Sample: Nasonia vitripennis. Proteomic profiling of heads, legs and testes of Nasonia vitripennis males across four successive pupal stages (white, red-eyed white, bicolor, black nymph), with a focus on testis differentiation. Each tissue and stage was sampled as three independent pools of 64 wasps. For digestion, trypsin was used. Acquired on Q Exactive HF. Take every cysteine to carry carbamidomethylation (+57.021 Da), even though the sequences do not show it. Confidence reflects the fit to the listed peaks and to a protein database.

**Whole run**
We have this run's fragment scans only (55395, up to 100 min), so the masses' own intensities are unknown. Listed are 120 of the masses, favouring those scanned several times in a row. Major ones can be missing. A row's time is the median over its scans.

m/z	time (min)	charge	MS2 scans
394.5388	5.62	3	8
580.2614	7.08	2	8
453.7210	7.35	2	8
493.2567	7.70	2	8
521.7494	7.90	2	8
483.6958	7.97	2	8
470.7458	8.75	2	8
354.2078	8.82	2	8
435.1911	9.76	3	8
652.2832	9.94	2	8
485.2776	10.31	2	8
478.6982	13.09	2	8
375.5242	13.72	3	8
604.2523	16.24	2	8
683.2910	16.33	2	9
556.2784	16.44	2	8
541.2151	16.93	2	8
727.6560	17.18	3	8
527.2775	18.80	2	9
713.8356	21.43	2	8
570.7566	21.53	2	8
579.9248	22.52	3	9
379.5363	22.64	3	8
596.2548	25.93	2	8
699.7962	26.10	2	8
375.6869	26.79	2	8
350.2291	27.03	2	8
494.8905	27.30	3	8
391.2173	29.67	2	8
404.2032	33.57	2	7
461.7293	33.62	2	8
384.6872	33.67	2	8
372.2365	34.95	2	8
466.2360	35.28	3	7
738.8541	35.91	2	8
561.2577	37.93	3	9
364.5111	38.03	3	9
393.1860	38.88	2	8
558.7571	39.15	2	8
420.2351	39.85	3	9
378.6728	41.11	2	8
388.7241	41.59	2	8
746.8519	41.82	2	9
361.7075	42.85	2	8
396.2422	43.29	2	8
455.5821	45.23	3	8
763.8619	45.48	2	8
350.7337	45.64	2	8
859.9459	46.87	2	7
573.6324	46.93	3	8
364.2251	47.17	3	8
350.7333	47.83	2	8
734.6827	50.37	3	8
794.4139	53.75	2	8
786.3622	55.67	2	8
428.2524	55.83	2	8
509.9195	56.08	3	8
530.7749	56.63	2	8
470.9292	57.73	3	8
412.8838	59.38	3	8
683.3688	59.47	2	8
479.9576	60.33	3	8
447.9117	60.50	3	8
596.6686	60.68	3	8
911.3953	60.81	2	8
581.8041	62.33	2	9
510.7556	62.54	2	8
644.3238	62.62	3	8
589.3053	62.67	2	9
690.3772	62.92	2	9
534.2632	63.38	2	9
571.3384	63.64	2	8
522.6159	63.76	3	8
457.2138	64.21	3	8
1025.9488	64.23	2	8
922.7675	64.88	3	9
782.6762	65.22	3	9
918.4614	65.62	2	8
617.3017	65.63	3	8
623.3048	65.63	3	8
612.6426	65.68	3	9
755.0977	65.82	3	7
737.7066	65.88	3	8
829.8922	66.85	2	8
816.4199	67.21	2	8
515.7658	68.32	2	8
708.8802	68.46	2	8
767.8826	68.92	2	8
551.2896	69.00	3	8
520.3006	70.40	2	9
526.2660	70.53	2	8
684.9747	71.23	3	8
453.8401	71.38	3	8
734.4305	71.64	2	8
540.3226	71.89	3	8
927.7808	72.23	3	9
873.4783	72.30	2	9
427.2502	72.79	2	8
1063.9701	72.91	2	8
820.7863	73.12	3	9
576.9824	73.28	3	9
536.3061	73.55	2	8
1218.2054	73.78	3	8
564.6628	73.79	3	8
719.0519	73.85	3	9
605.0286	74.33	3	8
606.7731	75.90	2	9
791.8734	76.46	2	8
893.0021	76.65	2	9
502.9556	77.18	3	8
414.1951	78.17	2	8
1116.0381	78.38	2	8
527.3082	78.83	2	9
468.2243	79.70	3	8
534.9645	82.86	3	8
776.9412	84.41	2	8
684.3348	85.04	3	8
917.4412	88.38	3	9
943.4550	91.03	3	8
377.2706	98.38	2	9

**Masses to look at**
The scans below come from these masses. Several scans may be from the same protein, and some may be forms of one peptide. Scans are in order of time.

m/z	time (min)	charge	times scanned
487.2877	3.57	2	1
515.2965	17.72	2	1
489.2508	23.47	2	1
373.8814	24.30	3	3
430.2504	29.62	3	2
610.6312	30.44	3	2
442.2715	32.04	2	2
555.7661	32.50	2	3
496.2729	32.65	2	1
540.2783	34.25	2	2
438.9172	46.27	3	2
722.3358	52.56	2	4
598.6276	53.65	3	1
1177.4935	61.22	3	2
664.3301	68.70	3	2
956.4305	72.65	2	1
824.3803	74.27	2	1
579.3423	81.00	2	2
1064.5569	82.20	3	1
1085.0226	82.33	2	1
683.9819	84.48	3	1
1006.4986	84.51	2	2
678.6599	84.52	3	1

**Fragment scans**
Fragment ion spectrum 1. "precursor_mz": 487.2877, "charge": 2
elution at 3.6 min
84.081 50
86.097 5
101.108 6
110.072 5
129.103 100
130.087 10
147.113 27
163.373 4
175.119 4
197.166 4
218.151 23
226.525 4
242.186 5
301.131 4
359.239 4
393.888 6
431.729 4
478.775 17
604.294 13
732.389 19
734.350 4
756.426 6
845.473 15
Suggested sequence: KLKEQEAK, probability 99%
Peaks accounted for:
m/z 84.081: immonium K-NH3
m/z 86.097: immonium L/I
m/z 101.108: a1
m/z 129.103: y1-H2O
m/z 130.087: y1-NH3
m/z 147.113: y1
m/z 218.151: y2
m/z 242.186: b2
m/z 478.775: precursor-NH3^2
m/z 604.294: y5
m/z 732.389: y6
m/z 756.426: b6
m/z 845.473: y7

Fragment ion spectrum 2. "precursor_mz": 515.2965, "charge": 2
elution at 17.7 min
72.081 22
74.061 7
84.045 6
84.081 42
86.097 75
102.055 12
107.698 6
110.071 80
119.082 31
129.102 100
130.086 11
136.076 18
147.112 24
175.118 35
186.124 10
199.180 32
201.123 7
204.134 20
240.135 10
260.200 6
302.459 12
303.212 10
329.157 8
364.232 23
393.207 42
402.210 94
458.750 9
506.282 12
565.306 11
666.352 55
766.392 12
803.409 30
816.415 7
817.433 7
Suggested sequence: LLHTFDRK, probability 99%
Peaks accounted for:
m/z 74.061: immonium T
m/z 84.081: immonium K-NH3
m/z 86.097: immonium L/I
m/z 110.071: immonium H
m/z 129.102: y1-H2O
m/z 130.086: y1-NH3
m/z 147.112: y1
m/z 199.180: a2
m/z 303.212: y2
m/z 364.232: b3
m/z 393.207: y6-H2O^2
m/z 402.210: y6^2
m/z 458.750: y7^2
m/z 506.282: precursor-H2O^2
m/z 565.306: y4
m/z 666.352: y5
m/z 803.409: y6

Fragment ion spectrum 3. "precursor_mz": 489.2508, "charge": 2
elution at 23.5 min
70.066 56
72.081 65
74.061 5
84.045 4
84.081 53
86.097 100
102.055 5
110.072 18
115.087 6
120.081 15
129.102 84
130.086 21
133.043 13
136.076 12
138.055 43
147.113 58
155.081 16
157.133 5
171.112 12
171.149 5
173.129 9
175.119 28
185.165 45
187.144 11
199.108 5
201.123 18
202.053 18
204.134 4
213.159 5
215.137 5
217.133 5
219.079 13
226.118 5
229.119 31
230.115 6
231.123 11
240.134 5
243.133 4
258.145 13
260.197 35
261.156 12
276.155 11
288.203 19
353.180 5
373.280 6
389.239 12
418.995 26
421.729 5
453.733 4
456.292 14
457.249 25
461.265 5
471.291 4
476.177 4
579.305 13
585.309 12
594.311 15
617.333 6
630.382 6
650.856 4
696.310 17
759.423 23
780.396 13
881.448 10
Suggested sequence: AM(ox)EQILEK, probability 99%
Peaks accounted for:
m/z 84.045: immonium E-H2O
m/z 84.081: immonium K-NH3
m/z 86.097: immonium L/I
m/z 102.055: immonium E
m/z 129.102: y1-H2O
m/z 130.086: y1-NH3
m/z 147.113: y1
m/z 155.081: b2-CH4SO
m/z 219.079: b2
m/z 258.145: y2-H2O
m/z 276.155: y2
m/z 389.239: y3
m/z 453.733: y7^2
m/z 476.177: b4
m/z 630.382: y5
m/z 759.423: y6

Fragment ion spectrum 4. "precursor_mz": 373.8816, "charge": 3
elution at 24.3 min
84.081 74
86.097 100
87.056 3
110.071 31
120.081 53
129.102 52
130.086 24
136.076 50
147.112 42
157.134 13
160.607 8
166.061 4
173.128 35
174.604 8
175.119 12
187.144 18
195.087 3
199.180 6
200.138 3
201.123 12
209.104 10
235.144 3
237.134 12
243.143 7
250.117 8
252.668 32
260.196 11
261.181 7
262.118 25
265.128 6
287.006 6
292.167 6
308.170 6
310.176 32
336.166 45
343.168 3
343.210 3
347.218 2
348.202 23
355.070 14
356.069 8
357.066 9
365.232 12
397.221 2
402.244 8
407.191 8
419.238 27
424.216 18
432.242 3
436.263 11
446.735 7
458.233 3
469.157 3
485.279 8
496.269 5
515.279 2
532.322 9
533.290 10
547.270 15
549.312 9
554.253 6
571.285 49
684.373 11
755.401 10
Suggested sequence: KVHAIFNYK, probability 99%
Peaks accounted for:
m/z 84.081: immonium K-NH3
m/z 86.097: immonium L/I
m/z 87.056: immonium N
m/z 110.071: immonium H
m/z 120.081: immonium F
m/z 129.102: y1-H2O
m/z 130.086: y1-NH3
m/z 136.076: immonium Y
m/z 147.112: y1
m/z 174.604: b3-NH3^2
m/z 209.104: internal-HA
m/z 237.134: internal-VH
m/z 262.118: internal-FN
m/z 292.167: y2-H2O
m/z 308.170: internal-VHA
m/z 310.176: y2
m/z 347.218: b3-H2O
m/z 348.202: b3-NH3
m/z 365.232: b3
m/z 397.221: b7-NH3^2
m/z 407.191: y3-NH3
m/z 419.238: b4-NH3
m/z 424.216: y3
m/z 436.263: b4
m/z 446.735: y7^2
m/z 496.269: y8^2
m/z 532.322: b5-NH3
m/z 554.253: y4-NH3
m/z 571.285: y4
m/z 684.373: y5
m/z 755.401: y6

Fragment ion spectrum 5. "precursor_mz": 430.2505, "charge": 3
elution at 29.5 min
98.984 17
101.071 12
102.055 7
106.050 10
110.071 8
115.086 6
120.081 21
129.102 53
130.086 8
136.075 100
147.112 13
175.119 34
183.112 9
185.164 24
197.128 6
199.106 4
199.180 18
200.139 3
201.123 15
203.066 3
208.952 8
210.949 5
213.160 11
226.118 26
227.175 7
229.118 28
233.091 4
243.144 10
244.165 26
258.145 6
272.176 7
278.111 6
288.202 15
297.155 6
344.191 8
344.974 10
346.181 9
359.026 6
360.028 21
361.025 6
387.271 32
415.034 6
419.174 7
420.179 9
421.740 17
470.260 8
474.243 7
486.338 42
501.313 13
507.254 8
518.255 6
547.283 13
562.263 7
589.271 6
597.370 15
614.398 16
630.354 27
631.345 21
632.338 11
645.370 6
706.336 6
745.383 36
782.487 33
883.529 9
Suggested sequence: YNKTPAQVVLR, probability 99%
Peaks accounted for:
m/z 101.071: immonium Q
m/z 136.075: immonium Y
m/z 175.119: y1
m/z 278.111: b2
m/z 288.202: y2
m/z 297.155: internal-PAQ
m/z 344.191: internal-NKT
m/z 387.271: y3
m/z 486.338: y4
m/z 507.254: b4
m/z 597.370: y5-NH3
m/z 614.398: y5
m/z 782.487: y7
m/z 883.529: y8

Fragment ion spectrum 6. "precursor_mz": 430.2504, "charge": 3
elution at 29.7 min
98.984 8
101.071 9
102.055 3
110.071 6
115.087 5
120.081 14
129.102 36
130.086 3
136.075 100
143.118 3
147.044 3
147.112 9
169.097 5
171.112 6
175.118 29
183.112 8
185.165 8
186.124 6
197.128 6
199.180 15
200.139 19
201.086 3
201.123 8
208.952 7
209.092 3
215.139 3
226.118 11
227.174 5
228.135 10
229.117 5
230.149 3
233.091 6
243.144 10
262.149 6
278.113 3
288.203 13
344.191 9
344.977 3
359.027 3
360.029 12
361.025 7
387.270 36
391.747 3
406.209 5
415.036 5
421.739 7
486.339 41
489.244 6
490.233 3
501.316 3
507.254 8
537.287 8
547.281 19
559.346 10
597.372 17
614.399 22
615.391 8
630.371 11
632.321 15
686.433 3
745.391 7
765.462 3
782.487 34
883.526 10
The same precursor as scan 5 and at about the same time. The peaks in common include scan 5's b4, y1, y2, y3, y4, y5, y7 and y8.
Suggested sequence: YNKTPAQVVLR, probability 99%
Peaks accounted for:
m/z 101.071: immonium Q
m/z 136.075: immonium Y
m/z 169.097: internal-PA
m/z 175.118: y1
m/z 200.139: internal-QV-CO
m/z 228.135: internal-QV
m/z 230.149: internal-KT
m/z 243.144: internal-NK
m/z 278.113: b2
m/z 288.203: y2
m/z 344.191: internal-NKT
m/z 387.270: y3
m/z 391.747: y7^2
m/z 406.209: b3
m/z 486.339: y4
m/z 489.244: b4-H2O
m/z 490.233: b4-NH3
m/z 507.254: b4
m/z 597.372: y5-NH3
m/z 614.399: y5
m/z 765.462: y7-NH3
m/z 782.487: y7
m/z 883.526: y8

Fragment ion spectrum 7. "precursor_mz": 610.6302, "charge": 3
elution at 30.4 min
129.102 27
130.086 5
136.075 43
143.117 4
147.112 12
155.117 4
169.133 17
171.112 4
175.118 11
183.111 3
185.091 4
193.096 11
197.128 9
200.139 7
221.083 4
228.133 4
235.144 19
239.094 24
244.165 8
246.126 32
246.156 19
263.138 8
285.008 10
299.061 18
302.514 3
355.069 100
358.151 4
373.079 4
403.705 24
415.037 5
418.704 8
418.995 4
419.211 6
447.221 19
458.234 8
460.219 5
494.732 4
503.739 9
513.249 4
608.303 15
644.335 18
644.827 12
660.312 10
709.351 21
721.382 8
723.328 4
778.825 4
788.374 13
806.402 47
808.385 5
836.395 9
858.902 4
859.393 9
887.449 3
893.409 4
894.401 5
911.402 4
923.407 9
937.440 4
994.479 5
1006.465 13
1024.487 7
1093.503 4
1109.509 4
Suggested sequence: IGYHHIDTSPVYGNEK, probability 99%
Peaks accounted for:
m/z 129.102: y1-H2O
m/z 130.086: y1-NH3
m/z 136.075: immonium Y
m/z 143.117: a2
m/z 147.112: y1
m/z 171.112: b2
m/z 358.151: internal-GYH
m/z 403.705: y7^2
m/z 418.704: b7^2
m/z 447.221: y4
m/z 460.219: b8-H2O^2
m/z 503.739: b9-H2O^2
m/z 608.303: b5
m/z 709.351: y6
m/z 721.382: b6
m/z 806.402: y7
m/z 836.395: b7
m/z 858.902: y15^2
m/z 937.440: b8
m/z 994.479: y9
m/z 1006.465: b9-H2O
m/z 1024.487: b9
m/z 1109.509: y10

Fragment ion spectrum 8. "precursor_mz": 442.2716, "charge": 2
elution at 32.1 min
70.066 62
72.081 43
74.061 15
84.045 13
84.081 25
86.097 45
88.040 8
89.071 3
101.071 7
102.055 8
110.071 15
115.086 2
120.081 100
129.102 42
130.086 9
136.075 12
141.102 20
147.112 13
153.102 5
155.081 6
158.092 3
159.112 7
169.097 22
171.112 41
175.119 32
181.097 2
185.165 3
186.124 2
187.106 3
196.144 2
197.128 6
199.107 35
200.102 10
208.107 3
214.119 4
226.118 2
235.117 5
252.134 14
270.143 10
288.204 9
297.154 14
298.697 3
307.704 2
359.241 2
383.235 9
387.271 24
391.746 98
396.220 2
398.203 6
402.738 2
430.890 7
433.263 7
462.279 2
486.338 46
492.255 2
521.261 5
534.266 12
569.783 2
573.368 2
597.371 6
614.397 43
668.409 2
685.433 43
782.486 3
Compared with scan 6, the neutral mass is about 405.20 Da lighter. Shared peaks include that scan's y1, y2, y3, y4, y5, y7 and y7^2.
Suggested sequence: TPAQVVLR, probability 99%
Peaks accounted for:
m/z 70.066: immonium P
m/z 72.081: immonium V
m/z 74.061: a1
m/z 84.045: immonium Q-NH3
m/z 86.097: immonium L/I
m/z 101.071: immonium Q
m/z 141.102: internal-PA-CO
m/z 158.092: y1-NH3
m/z 169.097: internal-PA
m/z 171.112: a2
m/z 175.119: y1
m/z 181.097: b2-H2O
m/z 199.107: b2
m/z 200.102: internal-AQ
m/z 252.134: b3-H2O
m/z 270.143: b3
m/z 288.204: y2
m/z 297.154: internal-PAQ
m/z 307.704: y5^2
m/z 383.235: y7-NH3^2
m/z 387.271: y3
m/z 391.746: y7^2
m/z 398.203: b4
m/z 433.263: precursor-H2O^2
m/z 486.338: y4
m/z 597.371: y5-NH3
m/z 614.397: y5
m/z 668.409: y6-NH3
m/z 685.433: y6
m/z 782.486: y7

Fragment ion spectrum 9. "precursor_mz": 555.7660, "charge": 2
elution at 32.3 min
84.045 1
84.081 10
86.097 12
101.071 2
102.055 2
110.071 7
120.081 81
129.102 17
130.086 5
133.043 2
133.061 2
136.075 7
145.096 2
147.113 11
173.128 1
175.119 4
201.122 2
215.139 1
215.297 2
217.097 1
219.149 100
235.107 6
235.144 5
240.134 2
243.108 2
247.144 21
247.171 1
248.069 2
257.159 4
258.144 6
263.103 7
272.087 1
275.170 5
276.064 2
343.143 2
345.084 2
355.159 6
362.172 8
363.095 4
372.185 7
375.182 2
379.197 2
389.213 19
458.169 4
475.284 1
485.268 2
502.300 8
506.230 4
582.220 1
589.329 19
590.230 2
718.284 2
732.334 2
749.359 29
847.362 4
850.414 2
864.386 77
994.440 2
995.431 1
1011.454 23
Suggested sequence: VFDCSLNQK, probability 99%
Peaks accounted for:
m/z 84.045: immonium Q-NH3
m/z 84.081: immonium K-NH3
m/z 86.097: immonium L/I
m/z 101.071: immonium Q
m/z 120.081: immonium F
m/z 129.102: y1-H2O
m/z 130.086: y1-NH3
m/z 133.043: immonium C(cam)
m/z 147.113: y1
m/z 173.128: internal-SL-CO
m/z 201.122: internal-SL
m/z 219.149: a2
m/z 235.107: internal-FD-CO
m/z 243.108: internal-NQ
m/z 247.144: b2
m/z 248.069: internal-CS
m/z 257.159: y2-H2O
m/z 258.144: y2-NH3
m/z 263.103: internal-FD
m/z 275.170: y2
m/z 276.064: internal-DC
m/z 345.084: internal-DCS-H2O
m/z 362.172: b3
m/z 363.095: internal-DCS
m/z 372.185: y3-NH3
m/z 375.182: y6^2
m/z 389.213: y3
m/z 485.268: y4-NH3
m/z 502.300: y4
m/z 506.230: y8^2
m/z 589.329: y5
m/z 732.334: y6-NH3
m/z 749.359: y6
m/z 847.362: y7-NH3
m/z 864.386: y7
m/z 1011.454: y8

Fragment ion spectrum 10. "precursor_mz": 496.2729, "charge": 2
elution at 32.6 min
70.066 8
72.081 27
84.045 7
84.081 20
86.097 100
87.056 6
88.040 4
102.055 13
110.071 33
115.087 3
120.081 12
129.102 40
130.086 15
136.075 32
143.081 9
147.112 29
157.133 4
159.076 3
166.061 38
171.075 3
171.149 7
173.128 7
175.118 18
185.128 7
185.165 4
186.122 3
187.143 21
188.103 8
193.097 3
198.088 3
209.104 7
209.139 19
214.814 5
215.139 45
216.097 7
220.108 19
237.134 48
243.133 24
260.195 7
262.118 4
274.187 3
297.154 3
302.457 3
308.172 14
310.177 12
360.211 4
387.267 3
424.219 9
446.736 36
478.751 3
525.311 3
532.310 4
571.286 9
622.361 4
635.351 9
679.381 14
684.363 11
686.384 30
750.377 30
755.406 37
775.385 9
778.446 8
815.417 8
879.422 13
Against scan 4, the neutral mass is about 128.09 Da lighter. Recurring here: scan 4's y1, y2, y3, y4, y5, y6 and y7^2. Shifted by that mass: that scan's b3 to 237.134 (b2 here), b4 to 308.172 (b3 here).
Suggested sequence: VHAIFNYK, probability 99%
Peaks accounted for:
m/z 72.081: immonium V
m/z 84.081: immonium K-NH3
m/z 86.097: immonium L/I
m/z 87.056: immonium N
m/z 110.071: immonium H
m/z 120.081: immonium F
m/z 129.102: y1-H2O
m/z 130.086: y1-NH3
m/z 136.075: immonium Y
m/z 147.112: y1
m/z 157.133: internal-AI-CO
m/z 185.128: internal-AI
m/z 209.104: internal-HA
m/z 209.139: a2
m/z 237.134: b2
m/z 262.118: internal-FN
m/z 308.172: b3
m/z 310.177: y2
m/z 424.219: y3
m/z 446.736: y7^2
m/z 571.286: y4
m/z 684.363: y5
m/z 755.406: y6

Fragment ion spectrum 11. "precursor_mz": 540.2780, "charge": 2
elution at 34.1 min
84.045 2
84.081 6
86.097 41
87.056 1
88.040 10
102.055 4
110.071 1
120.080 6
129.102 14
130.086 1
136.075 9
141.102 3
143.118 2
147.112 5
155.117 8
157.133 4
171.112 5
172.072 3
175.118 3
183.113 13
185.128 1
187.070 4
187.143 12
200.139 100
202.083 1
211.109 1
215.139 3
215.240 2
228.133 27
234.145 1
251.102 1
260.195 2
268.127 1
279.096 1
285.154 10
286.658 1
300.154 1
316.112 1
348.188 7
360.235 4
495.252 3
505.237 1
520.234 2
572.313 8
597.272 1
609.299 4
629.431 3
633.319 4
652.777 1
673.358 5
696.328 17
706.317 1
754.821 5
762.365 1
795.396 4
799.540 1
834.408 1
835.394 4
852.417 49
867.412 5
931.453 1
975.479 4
Suggested sequence: NIGVSNFNSK, probability 99%
Peaks accounted for:
m/z 84.081: immonium K-NH3
m/z 86.097: immonium L/I
m/z 87.056: a1
m/z 120.080: immonium F
m/z 129.102: y1-H2O
m/z 130.086: y1-NH3
m/z 147.112: y1
m/z 200.139: a2
m/z 202.083: internal-SN
m/z 211.109: b2-NH3
m/z 228.133: b2
m/z 234.145: y2
m/z 268.127: b3-NH3
m/z 285.154: b3
m/z 348.188: y3
m/z 495.252: y4
m/z 609.299: y5
m/z 696.328: y6
m/z 795.396: y7
m/z 834.408: y8-H2O
m/z 835.394: y8-NH3
m/z 852.417: y8
Apparently also in the isolation window: LGEEFDEETPDGRK/3 at m/z 541.25, with b2 171.112, b3 300.154, y3 360.235, y5 572.313, y6 673.358

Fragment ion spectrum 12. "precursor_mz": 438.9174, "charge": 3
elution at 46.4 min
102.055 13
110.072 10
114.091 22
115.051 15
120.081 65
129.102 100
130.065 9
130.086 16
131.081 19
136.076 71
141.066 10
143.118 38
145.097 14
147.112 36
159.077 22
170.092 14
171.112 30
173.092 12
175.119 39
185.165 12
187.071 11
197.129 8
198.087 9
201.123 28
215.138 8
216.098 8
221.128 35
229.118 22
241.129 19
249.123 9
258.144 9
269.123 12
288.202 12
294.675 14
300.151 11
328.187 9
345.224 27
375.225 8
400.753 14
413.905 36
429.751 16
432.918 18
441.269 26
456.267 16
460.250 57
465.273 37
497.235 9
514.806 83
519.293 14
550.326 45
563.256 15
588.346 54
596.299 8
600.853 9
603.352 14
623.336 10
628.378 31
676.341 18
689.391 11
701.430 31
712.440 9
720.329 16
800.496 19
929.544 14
Suggested sequence: GGTAVEVIKDAVR, probability 99%
Peaks accounted for:
m/z 102.055: immonium E
m/z 115.051: b2
m/z 175.119: y1
m/z 198.087: b3-H2O
m/z 216.098: b3
m/z 269.123: b4-H2O
m/z 294.675: y5^2
m/z 328.187: internal-VEV
m/z 345.224: y3
m/z 400.753: y7^2
m/z 432.918: precursor-H2O^3
m/z 441.269: internal-VEVI
m/z 456.267: y8-H2O^2
m/z 460.250: y4
m/z 465.273: y8^2
m/z 497.235: b6-H2O
m/z 514.806: y9^2
m/z 550.326: y10^2
m/z 588.346: y5
m/z 596.299: b7-H2O
m/z 600.853: y11^2
m/z 701.430: y6
m/z 800.496: y7
m/z 929.544: y8

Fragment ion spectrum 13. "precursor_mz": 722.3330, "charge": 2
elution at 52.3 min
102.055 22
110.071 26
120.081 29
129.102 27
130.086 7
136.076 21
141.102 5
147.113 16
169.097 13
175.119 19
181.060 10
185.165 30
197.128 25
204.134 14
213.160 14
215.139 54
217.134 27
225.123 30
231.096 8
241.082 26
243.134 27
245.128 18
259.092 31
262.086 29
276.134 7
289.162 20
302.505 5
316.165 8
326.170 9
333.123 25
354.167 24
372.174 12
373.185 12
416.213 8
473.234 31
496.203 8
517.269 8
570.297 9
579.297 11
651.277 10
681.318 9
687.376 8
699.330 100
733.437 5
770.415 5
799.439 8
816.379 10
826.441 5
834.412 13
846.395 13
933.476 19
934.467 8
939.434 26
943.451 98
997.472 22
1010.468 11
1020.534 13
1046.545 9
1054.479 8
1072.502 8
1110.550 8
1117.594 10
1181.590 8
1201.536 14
Suggested sequence: ELEEPFPEGPDGK, probability 99%
Peaks accounted for:
m/z 102.055: a1
m/z 120.081: immonium F
m/z 129.102: y1-H2O
m/z 130.086: y1-NH3
m/z 147.113: y1
m/z 204.134: y2
m/z 215.139: a2
m/z 217.134: internal-PF-CO
m/z 225.123: b2-H2O
m/z 231.096: internal-EE-CO
m/z 241.082: internal-EE-H2O
m/z 243.134: b2
m/z 245.128: internal-PF
m/z 259.092: internal-EE
m/z 354.167: b3-H2O
m/z 372.174: b3
m/z 416.213: y4
m/z 473.234: y5
m/z 496.203: internal-PEGPD
m/z 681.318: y7-H2O
m/z 699.330: y7
m/z 846.395: y8
m/z 943.451: y9
m/z 1054.479: y10-H2O
m/z 1072.502: y10
m/z 1201.536: y11
Apparently also in the isolation window: NM(ox)ALYM(ox)AVNIDR/2 at m/z 721.84, with y1 175.119, b2 262.086, b3 333.123, y4 517.269, y6 687.376, y7 834.412, y8 997.472, y10 1181.590

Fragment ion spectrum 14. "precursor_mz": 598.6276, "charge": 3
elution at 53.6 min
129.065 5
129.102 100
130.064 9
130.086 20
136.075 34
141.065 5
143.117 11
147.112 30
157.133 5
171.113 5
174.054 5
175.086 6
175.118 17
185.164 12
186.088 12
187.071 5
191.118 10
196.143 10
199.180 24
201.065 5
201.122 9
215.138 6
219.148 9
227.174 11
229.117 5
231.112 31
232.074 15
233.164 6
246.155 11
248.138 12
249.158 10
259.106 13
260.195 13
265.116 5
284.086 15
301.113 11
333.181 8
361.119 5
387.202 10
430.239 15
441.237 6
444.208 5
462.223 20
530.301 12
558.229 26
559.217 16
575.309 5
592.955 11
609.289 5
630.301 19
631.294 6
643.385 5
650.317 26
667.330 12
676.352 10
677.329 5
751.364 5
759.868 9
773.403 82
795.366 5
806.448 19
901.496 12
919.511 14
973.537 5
Suggested sequence: QFGQDVW(diox)KPTIEGEK, probability 90%
Peaks accounted for:
m/z 129.102: y1-H2O
m/z 130.086: y1-NH3
m/z 147.112: y1
m/z 248.138: a2
m/z 259.106: b2-NH3
m/z 301.113: internal-GQD
m/z 333.181: y3
m/z 387.202: y7^2
m/z 441.237: internal-PTIE
m/z 444.208: y4-H2O
m/z 462.223: y4
m/z 558.229: b5-H2O
m/z 559.217: b5-NH3
m/z 575.309: y5
m/z 592.955: precursor-NH3^3
m/z 667.330: y11^2
m/z 676.352: y6
m/z 751.364: b13-NH3^2
m/z 759.868: b13^2
m/z 773.403: y7
m/z 901.496: y8

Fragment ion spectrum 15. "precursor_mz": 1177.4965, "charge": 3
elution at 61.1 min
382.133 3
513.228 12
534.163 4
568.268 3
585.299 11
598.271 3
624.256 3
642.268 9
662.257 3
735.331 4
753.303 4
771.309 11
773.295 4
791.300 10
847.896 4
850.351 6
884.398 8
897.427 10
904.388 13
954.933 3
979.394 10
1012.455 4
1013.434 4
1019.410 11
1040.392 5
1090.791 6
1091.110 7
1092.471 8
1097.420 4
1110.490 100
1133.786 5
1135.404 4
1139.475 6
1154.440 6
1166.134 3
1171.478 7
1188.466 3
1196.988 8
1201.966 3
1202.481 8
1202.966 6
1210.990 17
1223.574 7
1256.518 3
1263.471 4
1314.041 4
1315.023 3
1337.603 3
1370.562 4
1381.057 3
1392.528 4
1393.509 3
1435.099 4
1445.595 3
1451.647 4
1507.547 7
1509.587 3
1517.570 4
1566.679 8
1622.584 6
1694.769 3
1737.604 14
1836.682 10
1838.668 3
Suggested sequence: DSSEDKEIDDEEDDDVKDNNIPEIEEHDEL, probability 99%
Peaks accounted for:
m/z 382.133: internal-EHD
m/z 513.228: y4
m/z 534.163: b5
m/z 598.271: internal-PEIEE
m/z 624.256: y5-H2O
m/z 642.268: y5
m/z 662.257: b6
m/z 735.331: internal-PEIEEH
m/z 753.303: y6-H2O
m/z 771.309: y6
m/z 773.295: b7-H2O
m/z 791.300: b7
m/z 847.896: y14^2
m/z 884.398: y7
m/z 897.427: y15^2
m/z 904.388: b8
m/z 954.933: y16^2
m/z 1012.455: y17^2
m/z 1013.434: y8
m/z 1019.410: b9
m/z 1040.392: b18^2
m/z 1092.471: y9-H2O
m/z 1097.420: b19^2
m/z 1110.490: y9
m/z 1154.440: b20^2
m/z 1171.478: precursor-H2O^3
m/z 1201.966: b21-H2O^2
m/z 1202.481: b21-NH3^2
m/z 1210.990: b21^2
m/z 1223.574: y10
m/z 1256.518: y21^2
m/z 1263.471: b11
m/z 1314.041: y22^2
m/z 1315.023: b23-H2O^2
m/z 1337.603: y11
m/z 1370.562: y23^2
m/z 1392.528: b12
m/z 1435.099: y24^2
m/z 1451.647: y12
m/z 1507.547: b13
m/z 1509.587: b26^2
m/z 1566.679: y13
m/z 1622.584: b14
m/z 1694.769: y14
m/z 1737.604: b15
m/z 1836.682: b16

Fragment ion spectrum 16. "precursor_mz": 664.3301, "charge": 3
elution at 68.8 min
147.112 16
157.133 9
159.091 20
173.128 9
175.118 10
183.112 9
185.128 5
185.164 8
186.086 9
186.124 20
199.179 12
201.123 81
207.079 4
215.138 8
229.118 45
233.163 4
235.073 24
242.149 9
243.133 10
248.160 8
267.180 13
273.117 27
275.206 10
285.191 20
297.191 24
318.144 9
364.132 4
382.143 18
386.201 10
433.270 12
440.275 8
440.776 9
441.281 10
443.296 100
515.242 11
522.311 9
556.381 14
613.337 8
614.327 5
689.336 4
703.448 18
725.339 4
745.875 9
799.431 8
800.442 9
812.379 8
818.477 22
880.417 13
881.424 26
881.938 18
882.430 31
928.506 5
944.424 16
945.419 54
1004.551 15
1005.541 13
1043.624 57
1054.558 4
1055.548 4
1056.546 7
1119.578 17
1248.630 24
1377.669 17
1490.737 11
Suggested sequence: VESGQLEEDWDFLPAKK, probability 99%
Peaks accounted for:
m/z 147.112: y1
m/z 159.091: immonium W
m/z 186.086: internal-GQ
m/z 201.123: a2
m/z 215.138: internal-LE-CO
m/z 229.118: b2
m/z 242.149: internal-QL
m/z 243.133: internal-LE
m/z 273.117: internal-SGQ
m/z 275.206: y2
m/z 297.191: internal-PAK
m/z 386.201: internal-SGQL
m/z 443.296: y4
m/z 556.381: y5
m/z 689.336: y11^2
m/z 703.448: y6
m/z 725.339: b7-H2O
m/z 745.875: y12^2
m/z 818.477: y7
m/z 881.938: y15^2
m/z 1004.551: y8
m/z 1119.578: y9
m/z 1248.630: y10
m/z 1377.669: y11
m/z 1490.737: y12

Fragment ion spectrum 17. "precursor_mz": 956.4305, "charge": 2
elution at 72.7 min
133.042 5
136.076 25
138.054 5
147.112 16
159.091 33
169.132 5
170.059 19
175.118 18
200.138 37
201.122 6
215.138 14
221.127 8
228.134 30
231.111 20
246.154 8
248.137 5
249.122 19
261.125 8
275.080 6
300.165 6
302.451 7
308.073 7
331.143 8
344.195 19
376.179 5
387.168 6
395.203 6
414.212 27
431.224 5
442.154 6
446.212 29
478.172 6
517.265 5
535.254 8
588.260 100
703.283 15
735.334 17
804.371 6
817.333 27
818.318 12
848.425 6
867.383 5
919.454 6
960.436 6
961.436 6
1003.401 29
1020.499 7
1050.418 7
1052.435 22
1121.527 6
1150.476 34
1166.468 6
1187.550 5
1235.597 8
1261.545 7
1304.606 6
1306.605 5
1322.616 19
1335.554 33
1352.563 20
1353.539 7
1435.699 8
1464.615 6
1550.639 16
Suggested sequence: FTLSQGQFWNDPDNDK, probability 99%
Peaks accounted for:
m/z 147.112: y1
m/z 159.091: immonium W
m/z 201.122: internal-LS
m/z 215.138: internal-TL
m/z 221.127: a2
m/z 231.111: b2-H2O
m/z 249.122: b2
m/z 344.195: b3-H2O
m/z 376.179: y3
m/z 431.224: b4-H2O
m/z 442.154: internal-NDPD
m/z 588.260: y5
m/z 703.283: y6
m/z 817.333: y7
m/z 1003.401: y8
m/z 1150.476: y9
m/z 1335.554: y11
m/z 1550.639: y13

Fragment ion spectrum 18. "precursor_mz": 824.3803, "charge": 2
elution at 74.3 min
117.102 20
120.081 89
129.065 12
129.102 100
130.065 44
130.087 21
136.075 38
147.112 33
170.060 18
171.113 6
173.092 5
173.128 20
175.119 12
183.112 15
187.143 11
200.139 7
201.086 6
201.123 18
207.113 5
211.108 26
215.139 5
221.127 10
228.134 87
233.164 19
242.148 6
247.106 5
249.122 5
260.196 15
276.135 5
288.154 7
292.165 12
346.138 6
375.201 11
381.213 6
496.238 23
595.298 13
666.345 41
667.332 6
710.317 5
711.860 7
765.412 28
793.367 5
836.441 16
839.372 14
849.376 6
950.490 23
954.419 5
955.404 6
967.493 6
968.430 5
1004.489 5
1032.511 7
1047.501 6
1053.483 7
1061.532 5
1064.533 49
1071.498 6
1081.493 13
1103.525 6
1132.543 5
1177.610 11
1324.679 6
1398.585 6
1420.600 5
Suggested sequence: VQFSDVDYVETW(diox)K, probability 80%
Peaks accounted for:
m/z 120.081: immonium F
m/z 129.102: y1-H2O
m/z 130.087: y1-NH3
m/z 136.075: immonium Y
m/z 147.112: y1
m/z 200.139: a2
m/z 211.108: b2-NH3
m/z 228.134: b2
m/z 375.201: b3
m/z 954.419: b8
m/z 955.404: y7-NH3
m/z 1053.483: b9
m/z 1071.498: y8

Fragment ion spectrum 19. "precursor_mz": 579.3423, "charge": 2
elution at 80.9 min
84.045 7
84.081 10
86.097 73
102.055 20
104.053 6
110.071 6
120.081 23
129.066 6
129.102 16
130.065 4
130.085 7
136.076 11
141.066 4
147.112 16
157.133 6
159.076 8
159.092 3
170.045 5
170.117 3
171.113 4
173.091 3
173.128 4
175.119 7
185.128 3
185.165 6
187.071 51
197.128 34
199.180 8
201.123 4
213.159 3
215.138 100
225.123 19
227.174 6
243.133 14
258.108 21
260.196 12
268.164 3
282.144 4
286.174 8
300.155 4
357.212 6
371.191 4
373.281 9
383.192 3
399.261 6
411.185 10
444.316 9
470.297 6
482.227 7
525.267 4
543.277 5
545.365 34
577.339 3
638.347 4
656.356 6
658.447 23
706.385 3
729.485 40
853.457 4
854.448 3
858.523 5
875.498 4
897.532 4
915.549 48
Suggested sequence: EIGEAITALLK, probability 99%
Peaks accounted for:
m/z 84.045: immonium E-H2O
m/z 84.081: immonium K-NH3
m/z 86.097: immonium L/I
m/z 102.055: a1
m/z 129.102: y1-H2O
m/z 130.085: y1-NH3
m/z 147.112: y1
m/z 157.133: internal-AI-CO
m/z 159.076: internal-GE-CO
m/z 171.113: internal-IG
m/z 173.091: internal-TA
m/z 185.128: internal-AI
m/z 187.071: internal-GE
m/z 199.180: internal-LL-CO
m/z 215.138: a2
m/z 225.123: b2-H2O
m/z 227.174: internal-LL
m/z 243.133: b2
m/z 258.108: internal-GEA
m/z 260.196: y2
m/z 268.164: internal-AIT-H2O
m/z 282.144: b3-H2O
m/z 286.174: internal-AIT
m/z 300.155: b3
m/z 357.212: internal-AITA
m/z 371.191: internal-IGEA
m/z 373.281: y3
m/z 399.261: internal-ITAL
m/z 411.185: b4-H2O
m/z 444.316: y4
m/z 482.227: b5-H2O
m/z 545.365: y5
m/z 658.447: y6
m/z 729.485: y7
m/z 858.523: y8
m/z 897.532: y9-H2O
m/z 915.549: y9

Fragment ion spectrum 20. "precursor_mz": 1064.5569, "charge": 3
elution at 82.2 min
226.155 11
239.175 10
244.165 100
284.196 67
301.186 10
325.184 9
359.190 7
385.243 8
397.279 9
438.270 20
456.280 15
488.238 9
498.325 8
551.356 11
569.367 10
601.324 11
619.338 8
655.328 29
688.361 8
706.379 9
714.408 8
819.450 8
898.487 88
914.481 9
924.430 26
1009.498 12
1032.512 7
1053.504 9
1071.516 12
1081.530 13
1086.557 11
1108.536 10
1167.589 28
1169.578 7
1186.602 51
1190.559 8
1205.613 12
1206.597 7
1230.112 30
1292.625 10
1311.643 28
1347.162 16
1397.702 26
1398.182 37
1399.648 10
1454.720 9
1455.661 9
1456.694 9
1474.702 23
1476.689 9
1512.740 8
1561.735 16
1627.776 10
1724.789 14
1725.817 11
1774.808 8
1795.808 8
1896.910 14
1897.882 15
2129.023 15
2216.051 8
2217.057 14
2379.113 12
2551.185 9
Suggested sequence: GILITAYSPLGSPDRPWAQPGDPSLLEDPK via the M+1 peak, probability 99%
Peaks accounted for:
m/z 226.155: y2-H2O
m/z 244.165: y2
m/z 284.196: b3
m/z 359.190: y3
m/z 397.279: b4
m/z 488.238: y4
m/z 498.325: b5
m/z 551.356: b6-H2O
m/z 569.367: b6
m/z 601.324: y5
m/z 655.328: internal-PSLLED
m/z 714.408: y6
m/z 819.450: b8
m/z 898.487: y8
m/z 1009.498: y18^2
m/z 1053.504: y10-NH3
m/z 1081.530: y20^2
m/z 1167.589: y11
m/z 1186.602: y22^2
m/z 1230.112: y23^2
m/z 1311.643: y24^2
m/z 1347.162: y25^2
m/z 1397.702: y26^2

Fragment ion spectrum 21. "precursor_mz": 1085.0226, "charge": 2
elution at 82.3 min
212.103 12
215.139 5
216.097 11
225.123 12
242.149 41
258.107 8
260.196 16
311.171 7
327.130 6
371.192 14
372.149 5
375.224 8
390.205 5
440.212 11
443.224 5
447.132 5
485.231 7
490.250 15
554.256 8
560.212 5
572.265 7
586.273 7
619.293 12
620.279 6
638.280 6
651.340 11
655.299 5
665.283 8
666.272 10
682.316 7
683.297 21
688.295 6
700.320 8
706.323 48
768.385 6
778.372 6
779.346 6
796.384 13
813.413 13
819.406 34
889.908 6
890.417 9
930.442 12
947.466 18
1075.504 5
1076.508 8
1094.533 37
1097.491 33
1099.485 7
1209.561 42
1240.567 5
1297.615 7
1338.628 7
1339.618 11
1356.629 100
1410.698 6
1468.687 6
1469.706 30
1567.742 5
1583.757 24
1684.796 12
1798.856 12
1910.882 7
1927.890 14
Suggested sequence: LQENTNIFDFQLSEDDIK, probability 99%
Peaks accounted for:
m/z 216.097: internal-NT
m/z 225.123: b2-NH3
m/z 242.149: b2
m/z 258.107: internal-QE
m/z 260.196: y2
m/z 371.192: b3
m/z 372.149: internal-QEN
m/z 375.224: y3
m/z 443.224: internal-NTNI
m/z 447.132: internal-SEDD
m/z 485.231: b4
m/z 490.250: y4
m/z 619.293: y5
m/z 682.316: b6-H2O
m/z 683.297: b6-NH3
m/z 700.320: b6
m/z 706.323: y6
m/z 796.384: b7-NH3
m/z 813.413: b7
m/z 819.406: y7
m/z 930.442: y8-NH3
m/z 947.466: y8
m/z 1075.504: b9
m/z 1076.508: precursor-NH3^2
m/z 1094.533: y9
m/z 1209.561: y10
m/z 1338.628: y11-H2O
m/z 1356.629: y11
m/z 1469.706: y12
m/z 1583.757: y13
m/z 1684.796: y14
m/z 1798.856: y15
m/z 1927.890: y16

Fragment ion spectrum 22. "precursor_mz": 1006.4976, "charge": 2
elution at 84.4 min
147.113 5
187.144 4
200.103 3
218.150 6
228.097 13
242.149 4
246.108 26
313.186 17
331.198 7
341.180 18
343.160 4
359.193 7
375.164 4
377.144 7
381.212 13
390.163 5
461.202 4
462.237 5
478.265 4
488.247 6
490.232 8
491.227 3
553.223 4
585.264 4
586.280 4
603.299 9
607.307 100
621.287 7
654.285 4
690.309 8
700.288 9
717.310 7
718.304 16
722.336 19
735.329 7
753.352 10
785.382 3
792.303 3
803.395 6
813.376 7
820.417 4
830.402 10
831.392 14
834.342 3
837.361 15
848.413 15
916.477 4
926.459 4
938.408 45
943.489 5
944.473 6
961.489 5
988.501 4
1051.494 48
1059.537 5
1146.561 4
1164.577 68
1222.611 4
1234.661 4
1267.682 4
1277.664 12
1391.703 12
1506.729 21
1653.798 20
Suggested sequence: SGTIFDNILLTDDPEYAK, probability 99%
Peaks accounted for:
m/z 147.113: y1
m/z 218.150: y2
m/z 228.097: b3-H2O
m/z 246.108: b3
m/z 331.198: a4
m/z 341.180: b4-H2O
m/z 343.160: internal-DNI
m/z 359.193: b4
m/z 377.144: internal-FDN
m/z 381.212: y3
m/z 390.163: internal-PEY
m/z 461.202: internal-PEYA
m/z 488.247: b5-H2O
m/z 490.232: internal-IFDN
m/z 607.307: y5
m/z 621.287: b6
m/z 718.304: b7-NH3
m/z 722.336: y6
m/z 735.329: b7
m/z 820.417: a8
m/z 830.402: b8-H2O
m/z 831.392: b8-NH3
m/z 837.361: y7
m/z 848.413: b8
m/z 938.408: y8
m/z 943.489: b9-H2O
m/z 944.473: b9-NH3
m/z 961.489: b9
m/z 1051.494: y9
m/z 1146.561: y10-H2O
m/z 1164.577: y10
m/z 1277.664: y11
m/z 1391.703: y12
m/z 1506.729: y13
m/z 1653.798: y14

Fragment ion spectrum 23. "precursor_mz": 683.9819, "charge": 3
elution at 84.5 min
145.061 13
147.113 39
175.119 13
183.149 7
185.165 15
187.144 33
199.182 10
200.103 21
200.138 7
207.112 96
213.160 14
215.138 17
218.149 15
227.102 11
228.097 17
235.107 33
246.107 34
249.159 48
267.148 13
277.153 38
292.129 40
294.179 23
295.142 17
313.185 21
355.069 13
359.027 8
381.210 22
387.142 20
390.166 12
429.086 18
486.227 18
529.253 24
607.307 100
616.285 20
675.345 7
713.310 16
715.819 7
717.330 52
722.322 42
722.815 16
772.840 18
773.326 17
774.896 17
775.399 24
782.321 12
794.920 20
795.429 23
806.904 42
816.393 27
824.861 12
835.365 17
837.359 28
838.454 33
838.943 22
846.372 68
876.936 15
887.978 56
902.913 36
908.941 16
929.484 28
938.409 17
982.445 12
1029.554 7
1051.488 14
Relative to scan 22, this peptide measures about 37.94 Da heavier. Recurring here: scan 22's b3, y1, y2, y3, y5, y7, y8 and y9.
Suggested sequence: SGTIFDNILLTDDPEYAK plus a calcium ion in place of two protons (+37.947 Da), site not determined, probability 90%
Peaks accounted for:
m/z 145.061: b2
m/z 147.113: y1
m/z 200.138: y2-H2O
m/z 218.149: y2
m/z 228.097: b3-H2O
m/z 246.107: b3
m/z 381.210: y3
m/z 390.166: internal-PEY
m/z 607.307: y5
m/z 772.840: y13^2
m/z 837.359: y7
m/z 846.372: y14^2
m/z 902.913: y15^2
m/z 938.409: y8
m/z 1051.488: y9

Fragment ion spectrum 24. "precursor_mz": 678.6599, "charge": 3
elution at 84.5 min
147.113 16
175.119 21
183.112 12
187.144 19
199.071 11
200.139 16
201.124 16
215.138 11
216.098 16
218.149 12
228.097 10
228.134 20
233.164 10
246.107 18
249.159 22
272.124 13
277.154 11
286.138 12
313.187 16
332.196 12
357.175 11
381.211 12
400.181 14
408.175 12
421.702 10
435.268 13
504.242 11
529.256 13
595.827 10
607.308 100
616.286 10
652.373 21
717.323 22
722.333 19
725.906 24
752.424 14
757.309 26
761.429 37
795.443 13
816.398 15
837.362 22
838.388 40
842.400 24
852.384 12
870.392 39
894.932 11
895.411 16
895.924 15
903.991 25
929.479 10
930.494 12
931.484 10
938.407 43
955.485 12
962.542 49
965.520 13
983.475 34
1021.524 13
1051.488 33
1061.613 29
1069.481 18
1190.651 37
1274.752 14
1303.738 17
Compared with scan 22, the neutral mass is about 21.98 Da heavier. Shared peaks include scan 22's y1, y2, y3, y5, y6, y7, y8 and y9. Moved by the same mass: scan 22's b7 to 757.309, b8 to 870.392, b9 to 983.475.
Suggested sequence: SGTIFDNILLTDDPEYAK plus a sodium ion in place of a proton (+21.982 Da), site not determined, probability 90%
Peaks accounted for:
m/z 147.113: y1
m/z 200.139: y2-H2O
m/z 201.124: y2-NH3
m/z 218.149: y2
m/z 228.097: b3-H2O
m/z 246.107: b3
m/z 381.211: y3
m/z 607.308: y5
m/z 722.333: y6
m/z 757.309: b7
m/z 837.362: y7
m/z 838.388: y14^2
m/z 842.400: a8
m/z 852.384: b8-H2O
m/z 870.392: b8
m/z 894.932: y15^2
m/z 938.407: y8
m/z 955.485: a9
m/z 983.475: b9
m/z 1051.488: y9

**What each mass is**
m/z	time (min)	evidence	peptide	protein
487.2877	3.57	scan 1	KLKEQEAK	Calreticulin (A0A7M6UNP1)
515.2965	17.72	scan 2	LLHTFDRK	NADP-dependent oxidoreductase domain-containing protein (A0A7M6W5M5)
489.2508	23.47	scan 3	AM(ox)EQILEK	NADP-dependent oxidoreductase domain-containing protein (A0A7M6W5M5)
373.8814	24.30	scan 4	KVHAIFNYK	Calreticulin (A0A7M6UNP1)
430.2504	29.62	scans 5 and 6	YNKTPAQVVLR	NADP-dependent oxidoreductase domain-containing protein (A0A7M6W5M5)
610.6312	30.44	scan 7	IGYHHIDTSPVYGNEK	NADP-dependent oxidoreductase domain-containing protein (A0A7M6W5M5)
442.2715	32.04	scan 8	TPAQVVLR	NADP-dependent oxidoreductase domain-containing protein (A0A7M6W5M5)
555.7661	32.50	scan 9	VFDCSLNQK	Calreticulin (A0A7M6UNP1)
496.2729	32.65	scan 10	VHAIFNYK	Calreticulin (A0A7M6UNP1)
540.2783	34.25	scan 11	NIGVSNFNSK	NADP-dependent oxidoreductase domain-containing protein (A0A7M6W5M5)
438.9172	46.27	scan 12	GGTAVEVIKDAVR	NADP-dependent oxidoreductase domain-containing protein (A0A7M6W5M5)
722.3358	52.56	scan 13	ELEEPFPEGPDGK	NADP-dependent oxidoreductase domain-containing protein (A0A7M6W5M5)
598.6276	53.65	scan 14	QFGQDVW(diox)KPTIEGEK	Calreticulin (A0A7M6UNP1)
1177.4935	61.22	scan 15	DSSEDKEIDDEEDDDVKDNNIPEIEEHDEL	Calreticulin (A0A7M6UNP1)
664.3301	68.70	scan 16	VESGQLEEDWDFLPAKK	Calreticulin (A0A7M6UNP1)
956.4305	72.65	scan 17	FTLSQGQFWNDPDNDK	Calreticulin (A0A7M6UNP1)
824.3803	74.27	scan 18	VQFSDVDYVETW(diox)K (uncertain)	NADP-dependent oxidoreductase domain-containing protein (A0A7M6W5M5), if the peptide is right
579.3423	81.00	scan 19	EIGEAITALLK	NADP-dependent oxidoreductase domain-containing protein (A0A7M6W5M5)
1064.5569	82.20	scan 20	GILITAYSPLGSPDRPWAQPGDPSLLEDPK via the M+1 peak	NADP-dependent oxidoreductase domain-containing protein (A0A7M6W5M5)
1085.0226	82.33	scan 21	LQENTNIFDFQLSEDDIK	NADP-dependent oxidoreductase domain-containing protein (A0A7M6W5M5)
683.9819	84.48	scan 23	SGTIFDNILLTDDPEYAK with a calcium ion in place of two protons (+37.947 Da) (unlocalised)	Calreticulin (A0A7M6UNP1)
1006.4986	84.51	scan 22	SGTIFDNILLTDDPEYAK	Calreticulin (A0A7M6UNP1)
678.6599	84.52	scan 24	SGTIFDNILLTDDPEYAK plus a sodium ion in place of a proton (+21.982 Da), site not determined	Calreticulin (A0A7M6UNP1)

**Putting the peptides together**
- Scans 1, 4, 9, 10, 14, 15, 16, 17, 22, 23 and 24: 9 peptides of Calreticulin (A0A7M6UNP1). These scans cover residues 48-63, 111-119, 142-150, 190-206, 322-354 and 366-403 of its 403 residues.
- Scans 2, 3, 5, 6, 7, 8, 11, 12, 13, 19, 20 and 21: 11 peptides of NADP-dependent oxidoreductase domain-containing protein (A0A7M6W5M5). These scans cover residues 54-93, 147-159, 173-180, 185-194, 231-260, 268-278 and 297-322 of its 343 residues. Scan 18 may belong here too.